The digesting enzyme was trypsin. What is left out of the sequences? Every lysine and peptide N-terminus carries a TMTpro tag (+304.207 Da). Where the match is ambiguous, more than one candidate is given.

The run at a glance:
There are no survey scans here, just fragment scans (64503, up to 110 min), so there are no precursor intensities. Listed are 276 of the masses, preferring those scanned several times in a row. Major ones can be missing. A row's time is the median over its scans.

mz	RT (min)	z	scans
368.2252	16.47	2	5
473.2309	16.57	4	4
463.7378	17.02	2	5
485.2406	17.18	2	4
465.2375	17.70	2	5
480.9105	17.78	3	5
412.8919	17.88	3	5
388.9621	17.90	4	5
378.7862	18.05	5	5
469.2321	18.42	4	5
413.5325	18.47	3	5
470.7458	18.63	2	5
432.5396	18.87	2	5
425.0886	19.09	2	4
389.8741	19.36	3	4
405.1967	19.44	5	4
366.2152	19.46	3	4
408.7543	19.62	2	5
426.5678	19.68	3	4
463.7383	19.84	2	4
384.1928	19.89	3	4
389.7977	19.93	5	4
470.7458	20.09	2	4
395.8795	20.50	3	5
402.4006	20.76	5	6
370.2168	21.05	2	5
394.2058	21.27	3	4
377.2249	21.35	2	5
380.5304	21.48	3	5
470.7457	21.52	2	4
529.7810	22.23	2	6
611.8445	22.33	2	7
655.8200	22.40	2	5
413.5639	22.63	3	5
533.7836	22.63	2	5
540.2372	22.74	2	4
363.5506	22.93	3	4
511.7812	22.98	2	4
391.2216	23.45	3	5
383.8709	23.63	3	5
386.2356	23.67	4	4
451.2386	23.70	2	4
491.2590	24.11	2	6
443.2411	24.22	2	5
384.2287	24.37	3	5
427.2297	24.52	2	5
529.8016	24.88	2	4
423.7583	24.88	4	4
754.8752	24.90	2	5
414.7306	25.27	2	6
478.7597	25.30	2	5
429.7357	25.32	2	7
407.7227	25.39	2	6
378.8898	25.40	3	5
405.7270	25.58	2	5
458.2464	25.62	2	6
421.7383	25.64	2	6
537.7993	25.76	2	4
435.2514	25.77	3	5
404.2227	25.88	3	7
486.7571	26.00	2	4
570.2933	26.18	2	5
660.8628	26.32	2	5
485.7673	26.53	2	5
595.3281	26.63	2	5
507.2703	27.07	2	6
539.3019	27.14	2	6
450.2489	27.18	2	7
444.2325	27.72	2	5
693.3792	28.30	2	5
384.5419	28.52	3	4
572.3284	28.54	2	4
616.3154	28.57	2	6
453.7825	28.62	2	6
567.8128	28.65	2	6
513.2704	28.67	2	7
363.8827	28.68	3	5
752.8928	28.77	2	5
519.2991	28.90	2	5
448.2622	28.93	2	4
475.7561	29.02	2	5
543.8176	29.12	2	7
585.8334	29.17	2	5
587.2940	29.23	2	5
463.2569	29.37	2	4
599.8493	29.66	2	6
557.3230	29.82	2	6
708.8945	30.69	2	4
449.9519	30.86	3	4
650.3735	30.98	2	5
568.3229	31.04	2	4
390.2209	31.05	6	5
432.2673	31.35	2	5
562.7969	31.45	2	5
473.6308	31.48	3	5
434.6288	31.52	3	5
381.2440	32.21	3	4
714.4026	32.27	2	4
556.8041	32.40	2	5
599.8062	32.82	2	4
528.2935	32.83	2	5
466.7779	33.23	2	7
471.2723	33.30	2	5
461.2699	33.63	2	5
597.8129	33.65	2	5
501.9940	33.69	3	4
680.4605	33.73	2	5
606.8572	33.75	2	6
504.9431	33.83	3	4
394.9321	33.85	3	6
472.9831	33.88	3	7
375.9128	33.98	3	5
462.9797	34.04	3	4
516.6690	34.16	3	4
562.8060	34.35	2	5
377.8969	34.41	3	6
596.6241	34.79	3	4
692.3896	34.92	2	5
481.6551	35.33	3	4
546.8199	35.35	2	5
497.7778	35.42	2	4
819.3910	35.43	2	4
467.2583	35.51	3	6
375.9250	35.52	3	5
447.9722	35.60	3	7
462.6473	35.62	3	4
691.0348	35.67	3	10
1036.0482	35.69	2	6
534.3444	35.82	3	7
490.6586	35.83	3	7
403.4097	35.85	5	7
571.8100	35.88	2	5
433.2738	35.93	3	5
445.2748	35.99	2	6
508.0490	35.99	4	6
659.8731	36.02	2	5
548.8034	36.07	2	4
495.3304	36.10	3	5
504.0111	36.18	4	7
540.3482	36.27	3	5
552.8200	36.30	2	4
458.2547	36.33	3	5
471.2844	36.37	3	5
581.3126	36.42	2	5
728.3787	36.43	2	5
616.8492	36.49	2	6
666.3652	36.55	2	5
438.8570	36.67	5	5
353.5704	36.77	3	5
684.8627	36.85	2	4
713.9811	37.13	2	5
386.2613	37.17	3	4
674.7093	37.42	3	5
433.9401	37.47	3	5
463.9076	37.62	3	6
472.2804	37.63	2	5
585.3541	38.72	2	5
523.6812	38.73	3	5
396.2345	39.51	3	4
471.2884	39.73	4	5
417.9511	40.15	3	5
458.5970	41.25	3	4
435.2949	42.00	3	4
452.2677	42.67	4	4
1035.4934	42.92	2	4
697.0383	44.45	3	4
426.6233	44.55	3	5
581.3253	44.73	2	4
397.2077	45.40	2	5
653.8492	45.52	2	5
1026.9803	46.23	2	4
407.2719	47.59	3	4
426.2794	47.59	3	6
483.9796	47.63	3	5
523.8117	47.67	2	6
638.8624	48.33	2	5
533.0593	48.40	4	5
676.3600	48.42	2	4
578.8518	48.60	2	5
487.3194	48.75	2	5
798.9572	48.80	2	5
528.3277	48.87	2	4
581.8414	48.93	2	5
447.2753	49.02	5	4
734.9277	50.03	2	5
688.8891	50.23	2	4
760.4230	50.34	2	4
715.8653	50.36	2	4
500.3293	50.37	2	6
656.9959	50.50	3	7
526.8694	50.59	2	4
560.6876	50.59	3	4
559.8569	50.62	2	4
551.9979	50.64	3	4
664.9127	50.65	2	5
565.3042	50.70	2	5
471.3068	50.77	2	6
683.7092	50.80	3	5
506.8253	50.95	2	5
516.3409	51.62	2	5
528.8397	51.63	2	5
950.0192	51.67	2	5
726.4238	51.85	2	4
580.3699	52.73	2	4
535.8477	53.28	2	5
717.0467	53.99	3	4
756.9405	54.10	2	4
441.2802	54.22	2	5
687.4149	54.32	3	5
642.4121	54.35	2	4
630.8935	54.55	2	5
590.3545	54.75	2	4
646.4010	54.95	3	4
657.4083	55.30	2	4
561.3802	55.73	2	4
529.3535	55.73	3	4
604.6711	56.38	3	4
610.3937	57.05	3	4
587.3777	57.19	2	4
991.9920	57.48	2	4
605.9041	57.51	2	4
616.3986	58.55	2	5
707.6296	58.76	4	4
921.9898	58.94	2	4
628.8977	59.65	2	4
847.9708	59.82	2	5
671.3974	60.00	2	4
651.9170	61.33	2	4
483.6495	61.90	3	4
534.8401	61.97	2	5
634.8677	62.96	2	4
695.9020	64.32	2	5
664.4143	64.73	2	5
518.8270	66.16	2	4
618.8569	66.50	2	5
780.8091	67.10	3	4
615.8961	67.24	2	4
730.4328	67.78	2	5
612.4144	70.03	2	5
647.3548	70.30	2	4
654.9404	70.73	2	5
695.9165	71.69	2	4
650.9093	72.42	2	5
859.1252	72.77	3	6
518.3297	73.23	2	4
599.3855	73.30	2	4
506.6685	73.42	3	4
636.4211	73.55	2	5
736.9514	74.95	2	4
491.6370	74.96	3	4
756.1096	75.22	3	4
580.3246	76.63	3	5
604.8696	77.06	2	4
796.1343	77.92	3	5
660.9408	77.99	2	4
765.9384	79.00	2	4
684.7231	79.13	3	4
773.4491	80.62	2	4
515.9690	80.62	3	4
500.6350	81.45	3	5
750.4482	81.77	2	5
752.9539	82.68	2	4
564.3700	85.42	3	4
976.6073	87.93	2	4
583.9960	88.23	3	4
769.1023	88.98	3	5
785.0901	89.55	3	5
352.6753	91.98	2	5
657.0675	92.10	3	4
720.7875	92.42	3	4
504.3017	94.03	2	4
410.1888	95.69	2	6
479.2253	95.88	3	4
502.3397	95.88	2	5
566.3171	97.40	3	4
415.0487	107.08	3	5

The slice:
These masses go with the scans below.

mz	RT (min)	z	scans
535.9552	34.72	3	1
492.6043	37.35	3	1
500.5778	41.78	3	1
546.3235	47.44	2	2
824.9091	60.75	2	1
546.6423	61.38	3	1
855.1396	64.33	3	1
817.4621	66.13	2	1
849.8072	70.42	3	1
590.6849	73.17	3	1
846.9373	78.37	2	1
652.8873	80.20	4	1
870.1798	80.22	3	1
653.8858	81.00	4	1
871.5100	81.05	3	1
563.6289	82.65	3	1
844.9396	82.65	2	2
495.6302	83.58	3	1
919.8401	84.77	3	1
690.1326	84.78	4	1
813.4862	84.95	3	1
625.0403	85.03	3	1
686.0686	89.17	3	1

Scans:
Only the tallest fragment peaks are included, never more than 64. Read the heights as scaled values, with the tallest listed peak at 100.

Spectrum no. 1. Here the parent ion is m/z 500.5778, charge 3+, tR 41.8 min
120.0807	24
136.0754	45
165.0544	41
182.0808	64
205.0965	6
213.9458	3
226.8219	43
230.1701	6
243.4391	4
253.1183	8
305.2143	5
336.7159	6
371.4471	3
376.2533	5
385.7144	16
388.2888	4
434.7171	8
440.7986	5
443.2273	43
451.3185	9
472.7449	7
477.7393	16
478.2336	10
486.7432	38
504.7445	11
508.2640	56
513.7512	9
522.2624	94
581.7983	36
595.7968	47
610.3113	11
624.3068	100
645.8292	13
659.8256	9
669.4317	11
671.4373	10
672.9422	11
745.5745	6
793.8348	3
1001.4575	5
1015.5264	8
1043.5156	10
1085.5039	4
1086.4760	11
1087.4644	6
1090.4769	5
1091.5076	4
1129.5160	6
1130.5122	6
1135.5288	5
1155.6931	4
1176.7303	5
Match: RHGDDSAFGAY 0.99
Explained peaks: imm F (120.0807); imm Y (136.0754); y1 (182.0808); int(FG) (205.0965); y2 (253.1183); tag ion (305.2143); b4^2 (385.7144); b5-NH3^2 (434.7171); b5^2 (443.2273); b6-H2O^2 (477.7393); b6-NH3^2 (478.2336); b6^2 (486.7432); b7-NH3^2 (513.7512); b7^2 (522.2624); b8^2 (595.7968); b9^2 (624.3068); b10^2 (659.8256); a7 (1015.5264); b7 (1043.5156)

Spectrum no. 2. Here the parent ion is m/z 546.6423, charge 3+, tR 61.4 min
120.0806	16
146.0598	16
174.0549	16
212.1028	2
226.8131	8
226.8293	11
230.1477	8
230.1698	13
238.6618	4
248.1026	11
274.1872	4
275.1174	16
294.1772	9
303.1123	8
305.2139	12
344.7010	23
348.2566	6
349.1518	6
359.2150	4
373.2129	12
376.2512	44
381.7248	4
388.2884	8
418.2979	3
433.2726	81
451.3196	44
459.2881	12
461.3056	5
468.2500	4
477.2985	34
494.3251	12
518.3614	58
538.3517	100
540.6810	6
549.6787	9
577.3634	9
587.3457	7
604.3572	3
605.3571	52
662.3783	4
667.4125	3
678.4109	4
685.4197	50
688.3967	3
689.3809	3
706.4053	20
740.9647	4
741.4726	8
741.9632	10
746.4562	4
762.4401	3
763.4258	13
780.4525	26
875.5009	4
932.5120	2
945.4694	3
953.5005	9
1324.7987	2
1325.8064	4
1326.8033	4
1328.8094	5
Match: ATQTGW[Trp->Kynurenin]FSK 0.90
Explained peaks: imm F (120.0806); int(GW[Trp->Kynurenin]) (248.1026); tag ion (305.2139); a1 (348.2566); int(TGW[Trp->Kynurenin]) (349.1518); b1 (376.2512); y1 (451.3196); b2-H2O (459.2881); b2 (477.2985); y2 (538.3517); a3 (577.3634); b3-H2O (587.3457); b3 (605.3571); y3-H2O (667.4125); a4 (678.4109); y3 (685.4197); b4-H2O (688.3967); b4-NH3 (689.3809); b4 (706.4053); b5 (763.4258); y4 (875.5009); y5 (932.5120); b6 (953.5005)

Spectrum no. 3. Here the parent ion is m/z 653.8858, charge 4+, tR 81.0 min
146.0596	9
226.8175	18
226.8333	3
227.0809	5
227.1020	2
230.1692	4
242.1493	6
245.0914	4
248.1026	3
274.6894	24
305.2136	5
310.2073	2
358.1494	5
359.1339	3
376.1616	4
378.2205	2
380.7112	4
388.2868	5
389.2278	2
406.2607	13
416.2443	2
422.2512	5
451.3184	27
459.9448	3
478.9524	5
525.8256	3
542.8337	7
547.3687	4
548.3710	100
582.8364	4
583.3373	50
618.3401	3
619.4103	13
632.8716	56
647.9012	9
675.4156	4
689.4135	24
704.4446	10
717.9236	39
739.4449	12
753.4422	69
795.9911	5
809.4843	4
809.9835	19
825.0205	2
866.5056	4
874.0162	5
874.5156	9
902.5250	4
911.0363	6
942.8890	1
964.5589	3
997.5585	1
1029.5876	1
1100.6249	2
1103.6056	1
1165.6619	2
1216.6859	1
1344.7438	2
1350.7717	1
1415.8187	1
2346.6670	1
Match: TPDKDVIGAIQGW[Trp->Kynurenin]APK 0.90
Explained peaks: int(IQ) (242.1493); int(GW[Trp->Kynurenin]) (248.1026); y2^2 (274.6894); tag ion (305.2136); y3^2 (310.2073); int(QGW[Trp->Kynurenin]) (376.1616); b1 (406.2607); y1 (451.3184); b4^2 (525.8256); y2 (548.3710); b5^2 (583.3373); b3 (618.3401); y3 (619.4103); b6^2 (632.8716); b7^2 (689.4135); b8^2 (717.9236); b9^2 (753.4422); y4 (809.4843); b10^2 (809.9835); y5 (866.5056); b11^2 (874.0162); b11^2 iso1 (874.5156); b12^2 (902.5250); b13^2 (997.5585); b5 (1165.6619)

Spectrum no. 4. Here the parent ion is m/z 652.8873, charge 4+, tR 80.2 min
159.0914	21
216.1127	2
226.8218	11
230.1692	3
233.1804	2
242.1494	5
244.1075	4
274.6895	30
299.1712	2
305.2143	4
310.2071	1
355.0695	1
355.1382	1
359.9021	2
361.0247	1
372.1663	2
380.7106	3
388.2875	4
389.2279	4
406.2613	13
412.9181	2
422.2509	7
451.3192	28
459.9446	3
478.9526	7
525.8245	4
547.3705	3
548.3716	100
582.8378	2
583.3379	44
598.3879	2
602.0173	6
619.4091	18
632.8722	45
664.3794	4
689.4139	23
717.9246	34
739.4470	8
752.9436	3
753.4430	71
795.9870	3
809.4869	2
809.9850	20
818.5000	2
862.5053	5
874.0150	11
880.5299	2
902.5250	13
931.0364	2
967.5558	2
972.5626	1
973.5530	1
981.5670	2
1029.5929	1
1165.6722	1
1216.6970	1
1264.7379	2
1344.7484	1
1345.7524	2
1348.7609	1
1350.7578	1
Compared with scan 3, this peptide measures about 3.99 Da lighter. Recurring here: that scan's b10^2, b11^2, b12^2, y1, y2, y2^2, y3 and y3^2. Moved by the same mass: scan 3's y5 to 862.5053.
Match: TPDKDVIGAIQGWAPK 0.99
Explained peaks: imm W (159.0914); int(GW-CO) (216.1127); int(IQ) (242.1494); int(GW) (244.1075); y2^2 (274.6895); int(IQG) (299.1712); tag ion (305.2143); y3^2 (310.2071); int(QGW) (372.1663); b1 (406.2613); y1 (451.3192); b4^2 (525.8245); y2 (548.3716); b5^2 (583.3379); y3 (619.4091); b6^2 (632.8722); b7^2 (689.4139); b8^2 (717.9246); b9^2 (753.4430); b10^2 (809.9850); y5 (862.5053); b11^2 (874.0150); b12^2 (902.5250); int(PDKDVI) (972.5626); b5 (1165.6722); b6 (1264.7379)

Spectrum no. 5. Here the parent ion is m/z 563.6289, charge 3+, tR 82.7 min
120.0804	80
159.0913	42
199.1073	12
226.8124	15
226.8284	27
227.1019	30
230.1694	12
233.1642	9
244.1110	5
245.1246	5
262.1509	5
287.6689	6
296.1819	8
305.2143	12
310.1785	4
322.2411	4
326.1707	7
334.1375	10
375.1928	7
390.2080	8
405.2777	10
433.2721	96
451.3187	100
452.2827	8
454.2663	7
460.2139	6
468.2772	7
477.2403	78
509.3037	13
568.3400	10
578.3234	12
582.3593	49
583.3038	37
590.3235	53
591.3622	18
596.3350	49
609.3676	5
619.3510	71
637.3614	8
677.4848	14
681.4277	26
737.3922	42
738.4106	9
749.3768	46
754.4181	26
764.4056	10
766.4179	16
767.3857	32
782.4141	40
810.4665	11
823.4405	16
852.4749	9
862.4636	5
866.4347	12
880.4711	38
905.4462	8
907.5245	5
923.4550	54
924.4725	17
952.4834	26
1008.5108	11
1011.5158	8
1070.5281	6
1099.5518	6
Match: QWFGEFISQSR 0.99
Explained peaks: imm F (120.0804); imm W (159.0913); y2-NH3 (245.1246); y2 (262.1509); tag ion (305.2143); int(FGE) (334.1375); y3 (390.2080); a1 (405.2777); b1 (433.2721); y4-NH3 (460.2139); y4 (477.2403); y5 (590.3235); a2 (591.3622); b2 (619.3510); y6 (737.3922); b3 (766.4179); b4 (823.4405); y7 (866.4347); y8-H2O (905.4462); y8 (923.4550); b5 (952.4834); y9 (1070.5281); b6 (1099.5518)
Probable co-eluting peptide: FGSWPEVMK/3 at m/z 563.65, with y1 (451.3187); b2 (509.3037); y2 (582.3593); b3 (596.3350); y3 (681.4277); b4 (782.4141); y4 (810.4665); y5 (907.5245); b6 (1008.5108)

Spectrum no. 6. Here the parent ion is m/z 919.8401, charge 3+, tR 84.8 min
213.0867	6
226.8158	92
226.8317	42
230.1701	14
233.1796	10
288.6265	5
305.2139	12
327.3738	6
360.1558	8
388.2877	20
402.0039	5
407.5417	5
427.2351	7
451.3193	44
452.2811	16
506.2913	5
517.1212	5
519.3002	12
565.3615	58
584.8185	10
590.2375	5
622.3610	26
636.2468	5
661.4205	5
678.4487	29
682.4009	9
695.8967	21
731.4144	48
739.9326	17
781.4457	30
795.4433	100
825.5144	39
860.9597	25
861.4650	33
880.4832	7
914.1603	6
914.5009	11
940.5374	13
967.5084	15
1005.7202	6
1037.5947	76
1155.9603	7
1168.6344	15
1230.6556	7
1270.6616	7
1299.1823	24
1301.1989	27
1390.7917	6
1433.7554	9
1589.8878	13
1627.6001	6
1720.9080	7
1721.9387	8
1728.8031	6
Match: FTKEEFAQMPDFLNK 0.99
Explained peaks: int(PD) (213.0867); tag ion (305.2139); int(PDF) (360.1558); y1 (451.3193); b1 (452.2811); y6^2 (519.3002); y2 (565.3615); y7^2 (584.8185); b5^2 (622.3610); y3-NH3 (661.4205); y3 (678.4487); b6^2 (695.8967); b7^2 (731.4144); b8^2 (795.4433); y4 (825.5144); b9^2 (860.9597); b9^2 iso1 (861.4650); precursor-NH3^3 (914.1603); precursor-NH3^3 iso1 (914.5009); y5 (940.5374); y6 (1037.5947); y7 (1168.6344); b6 (1390.7917); b8 (1589.8878); b9 (1720.9080)

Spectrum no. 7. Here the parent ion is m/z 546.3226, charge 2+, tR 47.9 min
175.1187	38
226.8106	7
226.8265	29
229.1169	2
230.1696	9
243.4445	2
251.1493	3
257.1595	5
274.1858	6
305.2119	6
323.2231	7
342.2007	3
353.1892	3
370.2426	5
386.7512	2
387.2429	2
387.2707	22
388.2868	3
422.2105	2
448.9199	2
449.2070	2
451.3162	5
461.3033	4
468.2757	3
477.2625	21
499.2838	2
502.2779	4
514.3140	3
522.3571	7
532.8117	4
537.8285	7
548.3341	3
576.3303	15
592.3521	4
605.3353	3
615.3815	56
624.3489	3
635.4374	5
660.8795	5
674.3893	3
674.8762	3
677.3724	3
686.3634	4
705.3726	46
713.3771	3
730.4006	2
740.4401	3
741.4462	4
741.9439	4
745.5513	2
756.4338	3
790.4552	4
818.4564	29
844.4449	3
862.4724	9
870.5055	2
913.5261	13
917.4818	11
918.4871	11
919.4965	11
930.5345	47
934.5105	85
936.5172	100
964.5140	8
Match: GDVELVR 0.99
Explained peaks: y1 (175.1187); y2-NH3 (257.1595); y2 (274.1858); tag ion (305.2119); int(VEL) (342.2007); y3-NH3 (370.2426); y3 (387.2707); b2 (477.2625); y4-NH3 (499.2838); a3 (548.3341); b3 (576.3303); y5 (615.3815); b4 (705.3726); y6-NH3 (713.3771); b5 (818.4564)

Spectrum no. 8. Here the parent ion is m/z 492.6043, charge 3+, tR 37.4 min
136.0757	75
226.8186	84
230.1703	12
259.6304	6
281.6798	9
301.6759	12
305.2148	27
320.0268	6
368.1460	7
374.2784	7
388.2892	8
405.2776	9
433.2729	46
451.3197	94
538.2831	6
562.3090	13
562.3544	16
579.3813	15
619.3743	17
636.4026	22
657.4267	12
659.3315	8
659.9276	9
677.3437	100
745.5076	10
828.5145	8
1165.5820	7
Match: QEDYGQK 0.98
Explained peaks: imm Y (136.0757); y2-NH3^2 (281.6798); tag ion (305.2148); a1 (405.2776); b1 (433.2729); y1 (451.3197); b2 (562.3090); y2-NH3 (562.3544); y2 (579.3813); y3-NH3 (619.3743); y3 (636.4026); b3-H2O (659.3315); b3 (677.3437)

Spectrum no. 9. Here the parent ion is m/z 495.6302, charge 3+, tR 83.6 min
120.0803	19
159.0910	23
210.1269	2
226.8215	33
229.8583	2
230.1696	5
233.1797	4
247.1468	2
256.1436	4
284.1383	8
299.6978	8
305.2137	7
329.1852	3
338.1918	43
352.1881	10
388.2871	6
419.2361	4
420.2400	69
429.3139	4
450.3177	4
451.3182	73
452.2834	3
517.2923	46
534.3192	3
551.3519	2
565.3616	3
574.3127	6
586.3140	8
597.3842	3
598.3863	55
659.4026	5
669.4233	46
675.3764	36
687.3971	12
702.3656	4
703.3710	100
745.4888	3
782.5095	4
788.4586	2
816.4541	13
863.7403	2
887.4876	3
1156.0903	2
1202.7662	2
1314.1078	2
Match: DPWLAFK 0.99
Explained peaks: imm F (120.0803); imm W (159.0910); int(PW-CO) (256.1436); int(PW) (284.1383); y2^2 (299.6978); tag ion (305.2137); b1 (420.2400); y1 (451.3182); b2 (517.2923); y2 (598.3863); y3 (669.4233); a3 (675.3764); b3 (703.3710); y4 (782.5095); a4 (788.4586); b4 (816.4541); b5 (887.4876)

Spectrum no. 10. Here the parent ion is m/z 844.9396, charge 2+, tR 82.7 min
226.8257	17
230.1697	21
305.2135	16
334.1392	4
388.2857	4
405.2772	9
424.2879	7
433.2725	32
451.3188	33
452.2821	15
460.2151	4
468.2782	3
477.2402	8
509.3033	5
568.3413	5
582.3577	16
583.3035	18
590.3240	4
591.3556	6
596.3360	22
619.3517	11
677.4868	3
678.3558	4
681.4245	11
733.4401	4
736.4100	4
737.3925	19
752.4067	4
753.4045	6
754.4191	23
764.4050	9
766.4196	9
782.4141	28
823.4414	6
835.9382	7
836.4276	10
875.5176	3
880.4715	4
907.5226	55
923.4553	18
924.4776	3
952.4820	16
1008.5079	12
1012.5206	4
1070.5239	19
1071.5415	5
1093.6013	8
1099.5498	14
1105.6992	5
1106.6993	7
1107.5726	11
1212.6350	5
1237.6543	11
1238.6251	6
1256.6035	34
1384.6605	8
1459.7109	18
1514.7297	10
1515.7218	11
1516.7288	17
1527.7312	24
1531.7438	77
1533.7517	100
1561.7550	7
The same neutral mass as scan 5, in a different charge state and at about the same time. Shared peaks include scan 5's b4, b5, b6, y4, y5, y6, y8 and y9.
Match: QWFGEFISQSR 0.99
Explained peaks: tag ion (305.2135); int(FGE) (334.1392); a1 (405.2772); b1 (433.2725); y4-NH3 (460.2151); y4 (477.2402); y5 (590.3240); a2 (591.3556); b2 (619.3517); y6 (737.3925); b3 (766.4196); b4 (823.4414); precursor-H2O^2 (835.9382); precursor-NH3^2 (836.4276); y8 (923.4553); b5 (952.4820); y9 (1070.5239); b6 (1099.5498); b7 (1212.6350); y10 (1256.6035)
Probable co-eluting peptide: FGSWPEVMK/2 at m/z 844.97, with y1 (451.3188); b2 (509.3033); y2 (582.3577); b3 (596.3360); y3 (681.4245); b4 (782.4141); y5 (907.5226); b6 (1008.5079); y6 (1093.6013); b7 (1107.5726); y8 (1237.6543); b8 (1238.6251)

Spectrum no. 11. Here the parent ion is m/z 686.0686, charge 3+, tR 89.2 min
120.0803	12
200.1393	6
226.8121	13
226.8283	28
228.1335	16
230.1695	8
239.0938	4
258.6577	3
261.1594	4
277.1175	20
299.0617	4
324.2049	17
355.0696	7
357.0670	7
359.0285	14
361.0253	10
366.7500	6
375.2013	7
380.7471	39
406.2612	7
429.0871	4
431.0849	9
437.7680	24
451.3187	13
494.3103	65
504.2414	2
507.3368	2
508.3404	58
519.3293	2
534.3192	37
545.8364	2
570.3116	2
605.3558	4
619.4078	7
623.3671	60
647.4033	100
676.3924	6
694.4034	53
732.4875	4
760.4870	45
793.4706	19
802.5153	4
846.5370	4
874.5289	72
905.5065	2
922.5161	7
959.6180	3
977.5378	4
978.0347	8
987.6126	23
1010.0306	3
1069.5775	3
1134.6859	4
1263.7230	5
Match: TQLINLFEVADGK 0.99
Explained peaks: imm F (120.0803); int(IN-CO) (200.1393); int(IN) (228.1335); int(LF) (261.1594); int(FE) (277.1175); int(NLF) (375.2013); b1 (406.2612); y1 (451.3187); int(NLFE) (504.2414); y2 (508.3404); b2 (534.3192); y3-H2O (605.3558); a3 (619.4078); y3 (623.3671); b3 (647.4033); y4-H2O (676.3924); y4 (694.4034); a4 (732.4875); b4 (760.4870); y5 (793.4706); a5 (846.5370); b5 (874.5289); y6 (922.5161); a6 (959.6180); b6 (987.6126); y7 (1069.5775); b7 (1134.6859); b8 (1263.7230)

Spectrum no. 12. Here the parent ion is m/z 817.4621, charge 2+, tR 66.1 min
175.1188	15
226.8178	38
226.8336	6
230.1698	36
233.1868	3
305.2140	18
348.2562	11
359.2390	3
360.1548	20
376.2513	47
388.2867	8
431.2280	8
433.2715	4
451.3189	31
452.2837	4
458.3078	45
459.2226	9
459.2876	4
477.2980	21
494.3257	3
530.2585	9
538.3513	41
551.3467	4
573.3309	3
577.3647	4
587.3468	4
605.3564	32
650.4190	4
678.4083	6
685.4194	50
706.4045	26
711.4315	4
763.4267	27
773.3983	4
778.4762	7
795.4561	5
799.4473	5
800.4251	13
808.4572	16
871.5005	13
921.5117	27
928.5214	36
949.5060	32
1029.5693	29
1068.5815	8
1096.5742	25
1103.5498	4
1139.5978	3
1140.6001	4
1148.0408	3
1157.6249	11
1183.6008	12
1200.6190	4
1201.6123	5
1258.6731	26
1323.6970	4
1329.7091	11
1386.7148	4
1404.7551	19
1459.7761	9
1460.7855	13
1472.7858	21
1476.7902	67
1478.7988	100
Compared with scan 2, this peptide measures about 4.00 Da lighter. Recurring here: that scan's b1, b2, b3, b4, b5, y1, y2 and y3. Shifted by that mass: that scan's b6 to 949.5060, y4 to 871.5005, y5 to 928.5214.
Match: ATQTGWFSK 0.99
Explained peaks: tag ion (305.2140); a1 (348.2562); b1 (376.2513); y1 (451.3189); b2-H2O (459.2876); b2 (477.2980); y2 (538.3513); a3 (577.3647); b3-H2O (587.3468); b3 (605.3564); a4 (678.4083); y3 (685.4194); b4 (706.4045); b5 (763.4267); precursor-H2O^2 (808.4572); y4 (871.5005); a6 (921.5117); y5 (928.5214); b6 (949.5060); y6 (1029.5693); a7 (1068.5815); b7 (1096.5742); y7-NH3 (1140.6001); y7 (1157.6249); b8 (1183.6008); y8 (1258.6731)

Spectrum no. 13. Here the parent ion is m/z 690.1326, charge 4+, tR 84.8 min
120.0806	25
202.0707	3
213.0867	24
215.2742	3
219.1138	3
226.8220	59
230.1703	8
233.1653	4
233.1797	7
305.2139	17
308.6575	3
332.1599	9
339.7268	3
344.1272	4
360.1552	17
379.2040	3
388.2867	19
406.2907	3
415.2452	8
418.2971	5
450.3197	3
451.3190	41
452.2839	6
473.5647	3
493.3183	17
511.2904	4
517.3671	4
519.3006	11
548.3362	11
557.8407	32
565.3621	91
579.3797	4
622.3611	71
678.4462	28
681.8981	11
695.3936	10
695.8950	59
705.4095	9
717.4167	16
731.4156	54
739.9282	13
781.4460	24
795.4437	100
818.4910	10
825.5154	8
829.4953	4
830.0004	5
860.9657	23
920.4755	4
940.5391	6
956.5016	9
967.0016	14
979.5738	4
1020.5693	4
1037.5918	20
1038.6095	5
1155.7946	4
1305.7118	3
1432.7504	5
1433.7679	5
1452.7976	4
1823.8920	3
The same neutral mass as scan 6, in a different charge state and at about the same time. Recurring here: scan 6's b9^2, y1, y2, y3, y4, y5, y6 and y6^2.
Match: FTKEEFAQMPDFLNK 0.99
Explained peaks: imm F (120.0806); int(PD) (213.0867); int(FA) (219.1138); tag ion (305.2139); y3^2 (339.7268); int(MPD) (344.1272); int(PDF) (360.1552); y1 (451.3190); b1 (452.2839); b3^2 (493.3183); y6^2 (519.3006); y2-NH3 (548.3362); b4^2 (557.8407); y2 (565.3621); b5^2 (622.3611); y3 (678.4462); b6^2 (695.8950); b7^2 (731.4156); b8^2 (795.4437); y4 (825.5154); b9^2 (860.9657); y5 (940.5391); b11^2 (967.0016); y6-NH3 (1020.5693); y6 (1037.5918)

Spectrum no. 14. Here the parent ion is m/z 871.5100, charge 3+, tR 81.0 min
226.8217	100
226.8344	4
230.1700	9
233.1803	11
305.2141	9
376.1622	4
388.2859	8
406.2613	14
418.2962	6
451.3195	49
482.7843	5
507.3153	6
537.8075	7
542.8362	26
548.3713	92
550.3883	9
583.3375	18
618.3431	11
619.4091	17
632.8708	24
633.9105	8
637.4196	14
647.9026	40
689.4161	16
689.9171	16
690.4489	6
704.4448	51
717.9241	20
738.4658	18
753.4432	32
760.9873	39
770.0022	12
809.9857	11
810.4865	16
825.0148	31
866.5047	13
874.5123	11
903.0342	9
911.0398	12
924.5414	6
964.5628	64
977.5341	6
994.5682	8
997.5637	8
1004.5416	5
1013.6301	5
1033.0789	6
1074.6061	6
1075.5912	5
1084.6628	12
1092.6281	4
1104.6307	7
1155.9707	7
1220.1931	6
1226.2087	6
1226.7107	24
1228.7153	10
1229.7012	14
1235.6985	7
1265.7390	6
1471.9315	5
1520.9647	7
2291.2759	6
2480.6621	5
The same neutral mass as scan 3, in a different charge state and at about the same time. Shared peaks include scan 3's b8^2, b9^2, b10^2, b13^2, y1, y2, y3 and y5.
Match: TPDKDVIGAIQGW[Trp->Kynurenin]APK 0.90
Explained peaks: tag ion (305.2141); int(QGW[Trp->Kynurenin]) (376.1622); b1 (406.2613); y1 (451.3195); y2 (548.3713); b5^2 (583.3375); b3 (618.3431); y3 (619.4091); b6^2 (632.8708); b7^2 (689.4161); b7^2 iso1 (689.9171); b8^2 (717.9241); b9^2 (753.4432); b10^2 (809.9857); b10^2 iso1 (810.4865); y5 (866.5047); y6-NH3 (977.5341); y6 (994.5682); b13^2 (997.5637); b14^2 (1033.0789); y9 (1235.6985)

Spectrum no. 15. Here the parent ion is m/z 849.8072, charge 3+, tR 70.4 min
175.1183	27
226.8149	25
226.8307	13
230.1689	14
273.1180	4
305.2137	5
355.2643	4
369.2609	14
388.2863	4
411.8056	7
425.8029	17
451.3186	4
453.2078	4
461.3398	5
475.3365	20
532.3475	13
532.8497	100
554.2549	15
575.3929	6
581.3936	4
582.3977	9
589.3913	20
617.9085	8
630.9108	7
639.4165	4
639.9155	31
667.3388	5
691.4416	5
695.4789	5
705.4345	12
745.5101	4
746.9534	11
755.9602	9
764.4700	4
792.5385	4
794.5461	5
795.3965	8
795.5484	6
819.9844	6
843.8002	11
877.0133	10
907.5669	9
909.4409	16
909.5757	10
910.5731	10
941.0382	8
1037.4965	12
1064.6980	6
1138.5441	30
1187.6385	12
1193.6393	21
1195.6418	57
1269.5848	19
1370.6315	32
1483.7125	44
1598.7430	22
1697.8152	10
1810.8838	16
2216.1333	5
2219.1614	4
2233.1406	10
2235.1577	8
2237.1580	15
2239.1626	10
Match: KLVDITMTQNQITYDR 0.99
Explained peaks: y1 (175.1183); y2-NH3 (273.1180); tag ion (305.2137); b1^2 (369.2609); b2^2 (425.8029); y3 (453.2078); b3^2 (475.3365); b4^2 (532.8497); y4 (554.2549); b5^2 (589.3913); b6-H2O^2 (630.9108); b6^2 (639.9155); y5 (667.3388); b7^2 (705.4345); b8-H2O^2 (746.9534); b8^2 (755.9602); y6 (795.3965); b9^2 (819.9844); precursor-H2O^3 (843.8002); b10^2 (877.0133); y7 (909.4409); b11^2 (941.0382); y8 (1037.4965); b4 (1064.6980); y9 (1138.5441); y10 (1269.5848); y11 (1370.6315); y12 (1483.7125); y13 (1598.7430); y14 (1697.8152); y15 (1810.8838)

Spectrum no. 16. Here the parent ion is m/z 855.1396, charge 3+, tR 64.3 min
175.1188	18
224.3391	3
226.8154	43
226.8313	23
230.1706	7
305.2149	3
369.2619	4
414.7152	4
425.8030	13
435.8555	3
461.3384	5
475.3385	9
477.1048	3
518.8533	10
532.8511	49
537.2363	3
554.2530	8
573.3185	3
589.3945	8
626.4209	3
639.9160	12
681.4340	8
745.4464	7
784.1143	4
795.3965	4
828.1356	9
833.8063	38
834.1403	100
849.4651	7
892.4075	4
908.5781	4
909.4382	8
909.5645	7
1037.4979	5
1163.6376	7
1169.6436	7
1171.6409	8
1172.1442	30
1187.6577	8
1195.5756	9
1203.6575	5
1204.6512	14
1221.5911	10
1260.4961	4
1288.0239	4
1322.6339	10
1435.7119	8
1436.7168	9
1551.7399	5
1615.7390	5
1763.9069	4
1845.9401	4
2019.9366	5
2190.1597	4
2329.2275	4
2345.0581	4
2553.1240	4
Relative to scan 15, the neutral mass is about 16.00 Da heavier. Shared peaks include that scan's b4^2, b5^2, b6^2, y1, y4, y6, y7 and y8.
Match: KLVDITM[Oxidation]TQNQITYDR 0.99
Explained peaks: y1 (175.1188); tag ion (305.2149); b1^2 (369.2619); b2^2 (425.8030); b3^2 (475.3385); b4^2 (532.8511); y4 (554.2530); b5^2 (589.3945); b6^2 (639.9160); y6 (795.3965); precursor-CH4SO^3 (833.8063); precursor-CH4SO^3 iso1 (834.1403); precursor-NH3^3 (849.4651); y7-NH3 (892.4075); y7 (909.4382); y8 (1037.4979); y10-CH4SO (1221.5911); y11-CH4SO (1322.6339); y12-CH4SO (1435.7119); y12-CH4SO iso1 (1436.7168)

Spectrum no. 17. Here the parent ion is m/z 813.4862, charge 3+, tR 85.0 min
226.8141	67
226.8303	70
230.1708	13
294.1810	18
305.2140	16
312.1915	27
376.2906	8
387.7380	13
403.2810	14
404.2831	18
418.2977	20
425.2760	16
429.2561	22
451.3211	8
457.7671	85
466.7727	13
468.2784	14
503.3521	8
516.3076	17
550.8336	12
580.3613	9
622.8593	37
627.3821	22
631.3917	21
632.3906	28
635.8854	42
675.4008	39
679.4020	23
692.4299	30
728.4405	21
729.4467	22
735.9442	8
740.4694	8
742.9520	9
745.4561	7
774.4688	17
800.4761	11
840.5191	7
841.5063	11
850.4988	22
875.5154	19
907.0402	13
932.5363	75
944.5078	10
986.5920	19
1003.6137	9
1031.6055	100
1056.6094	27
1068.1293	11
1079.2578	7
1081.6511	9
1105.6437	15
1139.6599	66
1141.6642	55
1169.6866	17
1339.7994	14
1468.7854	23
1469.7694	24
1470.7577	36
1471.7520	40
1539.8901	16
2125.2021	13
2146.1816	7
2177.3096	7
Match: KYSEQIIQFLEK 0.90
Explained peaks: tag ion (305.2140); y1 (451.3211); y2 (580.3613); b5^2 (622.8593); b6^2 (679.4020); b7^2 (735.9442); y4 (840.5191); y6 (1081.6511); b6-H2O (1339.7994)

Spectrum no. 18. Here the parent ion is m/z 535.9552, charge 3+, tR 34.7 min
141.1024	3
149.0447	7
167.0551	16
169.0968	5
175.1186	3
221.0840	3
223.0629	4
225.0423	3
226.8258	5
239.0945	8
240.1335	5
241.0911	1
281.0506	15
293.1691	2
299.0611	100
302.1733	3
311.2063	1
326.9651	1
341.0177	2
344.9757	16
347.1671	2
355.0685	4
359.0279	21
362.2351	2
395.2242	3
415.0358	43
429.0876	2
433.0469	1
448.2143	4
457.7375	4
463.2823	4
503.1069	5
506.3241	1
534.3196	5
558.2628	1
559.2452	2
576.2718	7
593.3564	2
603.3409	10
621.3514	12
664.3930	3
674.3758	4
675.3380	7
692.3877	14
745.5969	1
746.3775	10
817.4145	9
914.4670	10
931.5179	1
Match: GTASAPAAVQTGDR 0.99
Explained peaks: y1 (175.1186); int(APA) (240.1335); y3 (347.1671); b1 (362.2351); y4 (448.2143); y9^2 (457.7375); b2 (463.2823); a3 (506.3241); b3 (534.3196); y5-H2O (558.2628); y5-NH3 (559.2452); y5 (576.2718); a4 (593.3564); b4-H2O (603.3409); b4 (621.3514); a5 (664.3930); b5-H2O (674.3758); y6 (675.3380); b5 (692.3877); y7 (746.3775); y8 (817.4145); y9 (914.4670); b8 (931.5179)

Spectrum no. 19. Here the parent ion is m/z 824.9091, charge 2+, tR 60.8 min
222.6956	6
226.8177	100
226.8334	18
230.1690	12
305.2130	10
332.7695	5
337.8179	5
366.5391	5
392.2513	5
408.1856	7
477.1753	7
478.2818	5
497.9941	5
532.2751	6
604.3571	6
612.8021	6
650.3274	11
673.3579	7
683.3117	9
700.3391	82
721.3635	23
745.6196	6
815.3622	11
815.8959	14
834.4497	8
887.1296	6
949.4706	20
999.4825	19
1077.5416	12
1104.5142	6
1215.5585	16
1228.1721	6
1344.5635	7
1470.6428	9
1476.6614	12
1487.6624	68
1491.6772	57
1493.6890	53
Match: ESEALDQFYSR 0.99
Explained peaks: tag ion (305.2130); y6^2 (408.1856); b3 (650.3274); y5-NH3 (683.3117); y5 (700.3391); b4 (721.3635); y6 (815.3622); precursor-H2O^2 (815.8959); b5 (834.4497); b6 (949.4706); y8 (999.4825); b7 (1077.5416); y10 (1215.5585)

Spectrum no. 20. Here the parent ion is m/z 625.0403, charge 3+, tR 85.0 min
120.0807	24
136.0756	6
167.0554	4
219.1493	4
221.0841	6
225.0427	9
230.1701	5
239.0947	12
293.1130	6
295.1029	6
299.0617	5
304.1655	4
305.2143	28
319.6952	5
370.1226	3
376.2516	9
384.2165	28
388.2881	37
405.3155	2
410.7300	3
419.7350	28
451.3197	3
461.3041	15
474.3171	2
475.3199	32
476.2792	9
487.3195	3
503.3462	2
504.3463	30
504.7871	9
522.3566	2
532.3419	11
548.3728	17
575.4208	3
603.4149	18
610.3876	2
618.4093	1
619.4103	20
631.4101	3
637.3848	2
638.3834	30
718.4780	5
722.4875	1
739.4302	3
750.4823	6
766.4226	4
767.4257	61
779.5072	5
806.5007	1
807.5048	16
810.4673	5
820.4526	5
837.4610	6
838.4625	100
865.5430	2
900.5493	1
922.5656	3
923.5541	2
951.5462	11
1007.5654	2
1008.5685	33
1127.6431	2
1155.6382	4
Match: AVYEAIGFVAKP 0.99
Explained peaks: imm F (120.0807); imm Y (136.0756); int(YE) (293.1130); int(GFV) (304.1655); tag ion (305.2143); b1 (376.2516); b2 (475.3199); int(AK) (504.3463); y2 (548.3728); int(VAK) (603.4149); a3 (610.3876); y3 (619.4103); b3 (638.3834); y4 (718.4780); a4 (739.4302); int(FVAK) (750.4823); b4 (767.4257); a5 (810.4673); b5-H2O (820.4526); b5 (838.4625); y5 (865.5430); y6 (922.5656); a6 (923.5541); b6 (951.5462); b7 (1008.5685); a8 (1127.6431); b8 (1155.6382)

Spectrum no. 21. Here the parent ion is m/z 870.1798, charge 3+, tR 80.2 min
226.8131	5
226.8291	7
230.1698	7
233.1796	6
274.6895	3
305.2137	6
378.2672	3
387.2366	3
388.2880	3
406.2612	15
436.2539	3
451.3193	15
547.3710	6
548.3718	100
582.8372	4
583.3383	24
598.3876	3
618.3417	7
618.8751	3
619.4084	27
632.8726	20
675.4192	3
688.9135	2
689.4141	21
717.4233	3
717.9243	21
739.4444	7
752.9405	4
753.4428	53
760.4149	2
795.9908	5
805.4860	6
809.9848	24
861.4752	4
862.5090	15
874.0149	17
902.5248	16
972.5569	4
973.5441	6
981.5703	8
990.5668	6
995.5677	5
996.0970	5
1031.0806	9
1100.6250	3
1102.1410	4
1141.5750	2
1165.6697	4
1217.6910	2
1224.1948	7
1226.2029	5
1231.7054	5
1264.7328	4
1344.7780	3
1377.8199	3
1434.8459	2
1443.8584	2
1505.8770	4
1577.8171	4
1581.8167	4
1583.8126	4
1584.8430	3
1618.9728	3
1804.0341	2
Same neutral mass as scan 4, at another charge and at about the same time. Recurring here: scan 4's b10^2, b11^2, b12^2, y1, y2, y2^2, y3 and y5.
Match: TPDKDVIGAIQGWAPK 0.99
Explained peaks: y2^2 (274.6895); tag ion (305.2137); a1 (378.2672); b1 (406.2612); y1 (451.3193); y2 (548.3718); b5^2 (583.3383); b3 (618.3417); y3 (619.4084); b6^2 (632.8726); b7^2 (689.4141); b8^2 (717.9243); b9^2 (753.4428); int(PDKD) (760.4149); y4 (805.4860); b10^2 (809.9848); y5 (862.5090); b11^2 (874.0149); b12^2 (902.5248); y6-NH3 (973.5441); y6 (990.5668); b13^2 (995.5677); y13^2 (996.0970); b14^2 (1031.0806); y15^2 (1102.1410); b5 (1165.6697); y9 (1231.7054); b6 (1264.7328); b7 (1377.8199); b8 (1434.8459); y11 (1443.8584); b9 (1505.8770); b10 (1618.9728); b12 (1804.0341)

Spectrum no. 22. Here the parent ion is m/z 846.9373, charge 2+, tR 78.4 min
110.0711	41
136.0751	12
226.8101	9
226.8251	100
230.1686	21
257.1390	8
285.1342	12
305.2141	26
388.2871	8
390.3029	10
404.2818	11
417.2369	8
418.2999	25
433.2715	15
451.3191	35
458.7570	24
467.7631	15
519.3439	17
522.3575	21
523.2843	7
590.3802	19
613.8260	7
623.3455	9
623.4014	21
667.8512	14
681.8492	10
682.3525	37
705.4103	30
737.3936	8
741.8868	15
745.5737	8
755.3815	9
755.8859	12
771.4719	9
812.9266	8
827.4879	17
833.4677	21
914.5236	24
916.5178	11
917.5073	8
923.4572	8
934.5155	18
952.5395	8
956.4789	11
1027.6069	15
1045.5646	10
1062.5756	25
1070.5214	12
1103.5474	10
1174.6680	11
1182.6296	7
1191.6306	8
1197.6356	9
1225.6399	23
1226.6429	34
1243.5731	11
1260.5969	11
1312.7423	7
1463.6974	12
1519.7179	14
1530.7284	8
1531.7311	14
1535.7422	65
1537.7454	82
Match: QW[Trp->Kynurenin]FGEFISQSR 0.40
Explained peaks: tag ion (305.2141); b1 (433.2715); b2 (623.3455); y6 (737.3936); y8 (923.4572); b5 (956.4789); y9 (1070.5214); b6 (1103.5474); y10-NH3 (1243.5731); y10 (1260.5969)

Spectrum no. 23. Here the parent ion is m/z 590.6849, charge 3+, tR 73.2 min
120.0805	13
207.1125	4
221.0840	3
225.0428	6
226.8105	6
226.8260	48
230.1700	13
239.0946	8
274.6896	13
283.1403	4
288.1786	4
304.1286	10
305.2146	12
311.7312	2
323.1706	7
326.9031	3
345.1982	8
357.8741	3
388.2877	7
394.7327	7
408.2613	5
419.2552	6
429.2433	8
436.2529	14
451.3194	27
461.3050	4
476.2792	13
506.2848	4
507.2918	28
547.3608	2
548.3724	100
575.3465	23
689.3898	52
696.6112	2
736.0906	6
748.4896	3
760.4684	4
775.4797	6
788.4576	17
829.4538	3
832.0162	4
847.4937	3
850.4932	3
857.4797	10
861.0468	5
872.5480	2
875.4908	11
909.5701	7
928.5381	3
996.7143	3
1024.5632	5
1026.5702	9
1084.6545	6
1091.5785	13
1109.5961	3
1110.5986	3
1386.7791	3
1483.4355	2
Match: NGVNVSFSIPK 0.99
Explained peaks: imm F (120.0805); y2^2 (274.6896); tag ion (305.2146); b1 (419.2552); y1 (451.3194); b2 (476.2792); y2 (548.3724); b3 (575.3465); b4 (689.3898); y4 (748.4896); a5 (760.4684); b5 (788.4576); a6 (847.4937); b6-H2O (857.4797); b6 (875.4908); b8-H2O (1091.5785); b8 (1109.5961); b8 iso1 (1110.5986)

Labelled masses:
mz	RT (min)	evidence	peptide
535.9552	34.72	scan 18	GTASAPAAVQTGDR
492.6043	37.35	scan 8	QEDYGQK
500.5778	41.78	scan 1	RHGDDSAFGAY
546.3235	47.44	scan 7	GDVELVR
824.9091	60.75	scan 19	ESEALDQFYSR
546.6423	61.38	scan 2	ATQTGW[Trp->Kynurenin]FSK
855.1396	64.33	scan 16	KLVDITM[Oxidation]TQNQITYDR
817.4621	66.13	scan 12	ATQTGWFSK
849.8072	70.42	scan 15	KLVDITMTQNQITYDR
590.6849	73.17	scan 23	NGVNVSFSIPK
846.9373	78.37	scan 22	QW[Trp->Kynurenin]FGEFISQSR (only a guess)
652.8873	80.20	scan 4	TPDKDVIGAIQGWAPK
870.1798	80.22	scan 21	TPDKDVIGAIQGWAPK
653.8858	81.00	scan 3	TPDKDVIGAIQGW[Trp->Kynurenin]APK
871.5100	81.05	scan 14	TPDKDVIGAIQGW[Trp->Kynurenin]APK
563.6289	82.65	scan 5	QWFGEFISQSR
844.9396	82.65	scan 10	QWFGEFISQSR
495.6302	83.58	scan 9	DPWLAFK
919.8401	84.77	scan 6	FTKEEFAQMPDFLNK
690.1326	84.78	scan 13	FTKEEFAQMPDFLNK
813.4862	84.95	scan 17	KYSEQIIQFLEK
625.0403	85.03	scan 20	AVYEAIGFVAKP
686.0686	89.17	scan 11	TQLINLFEVADGK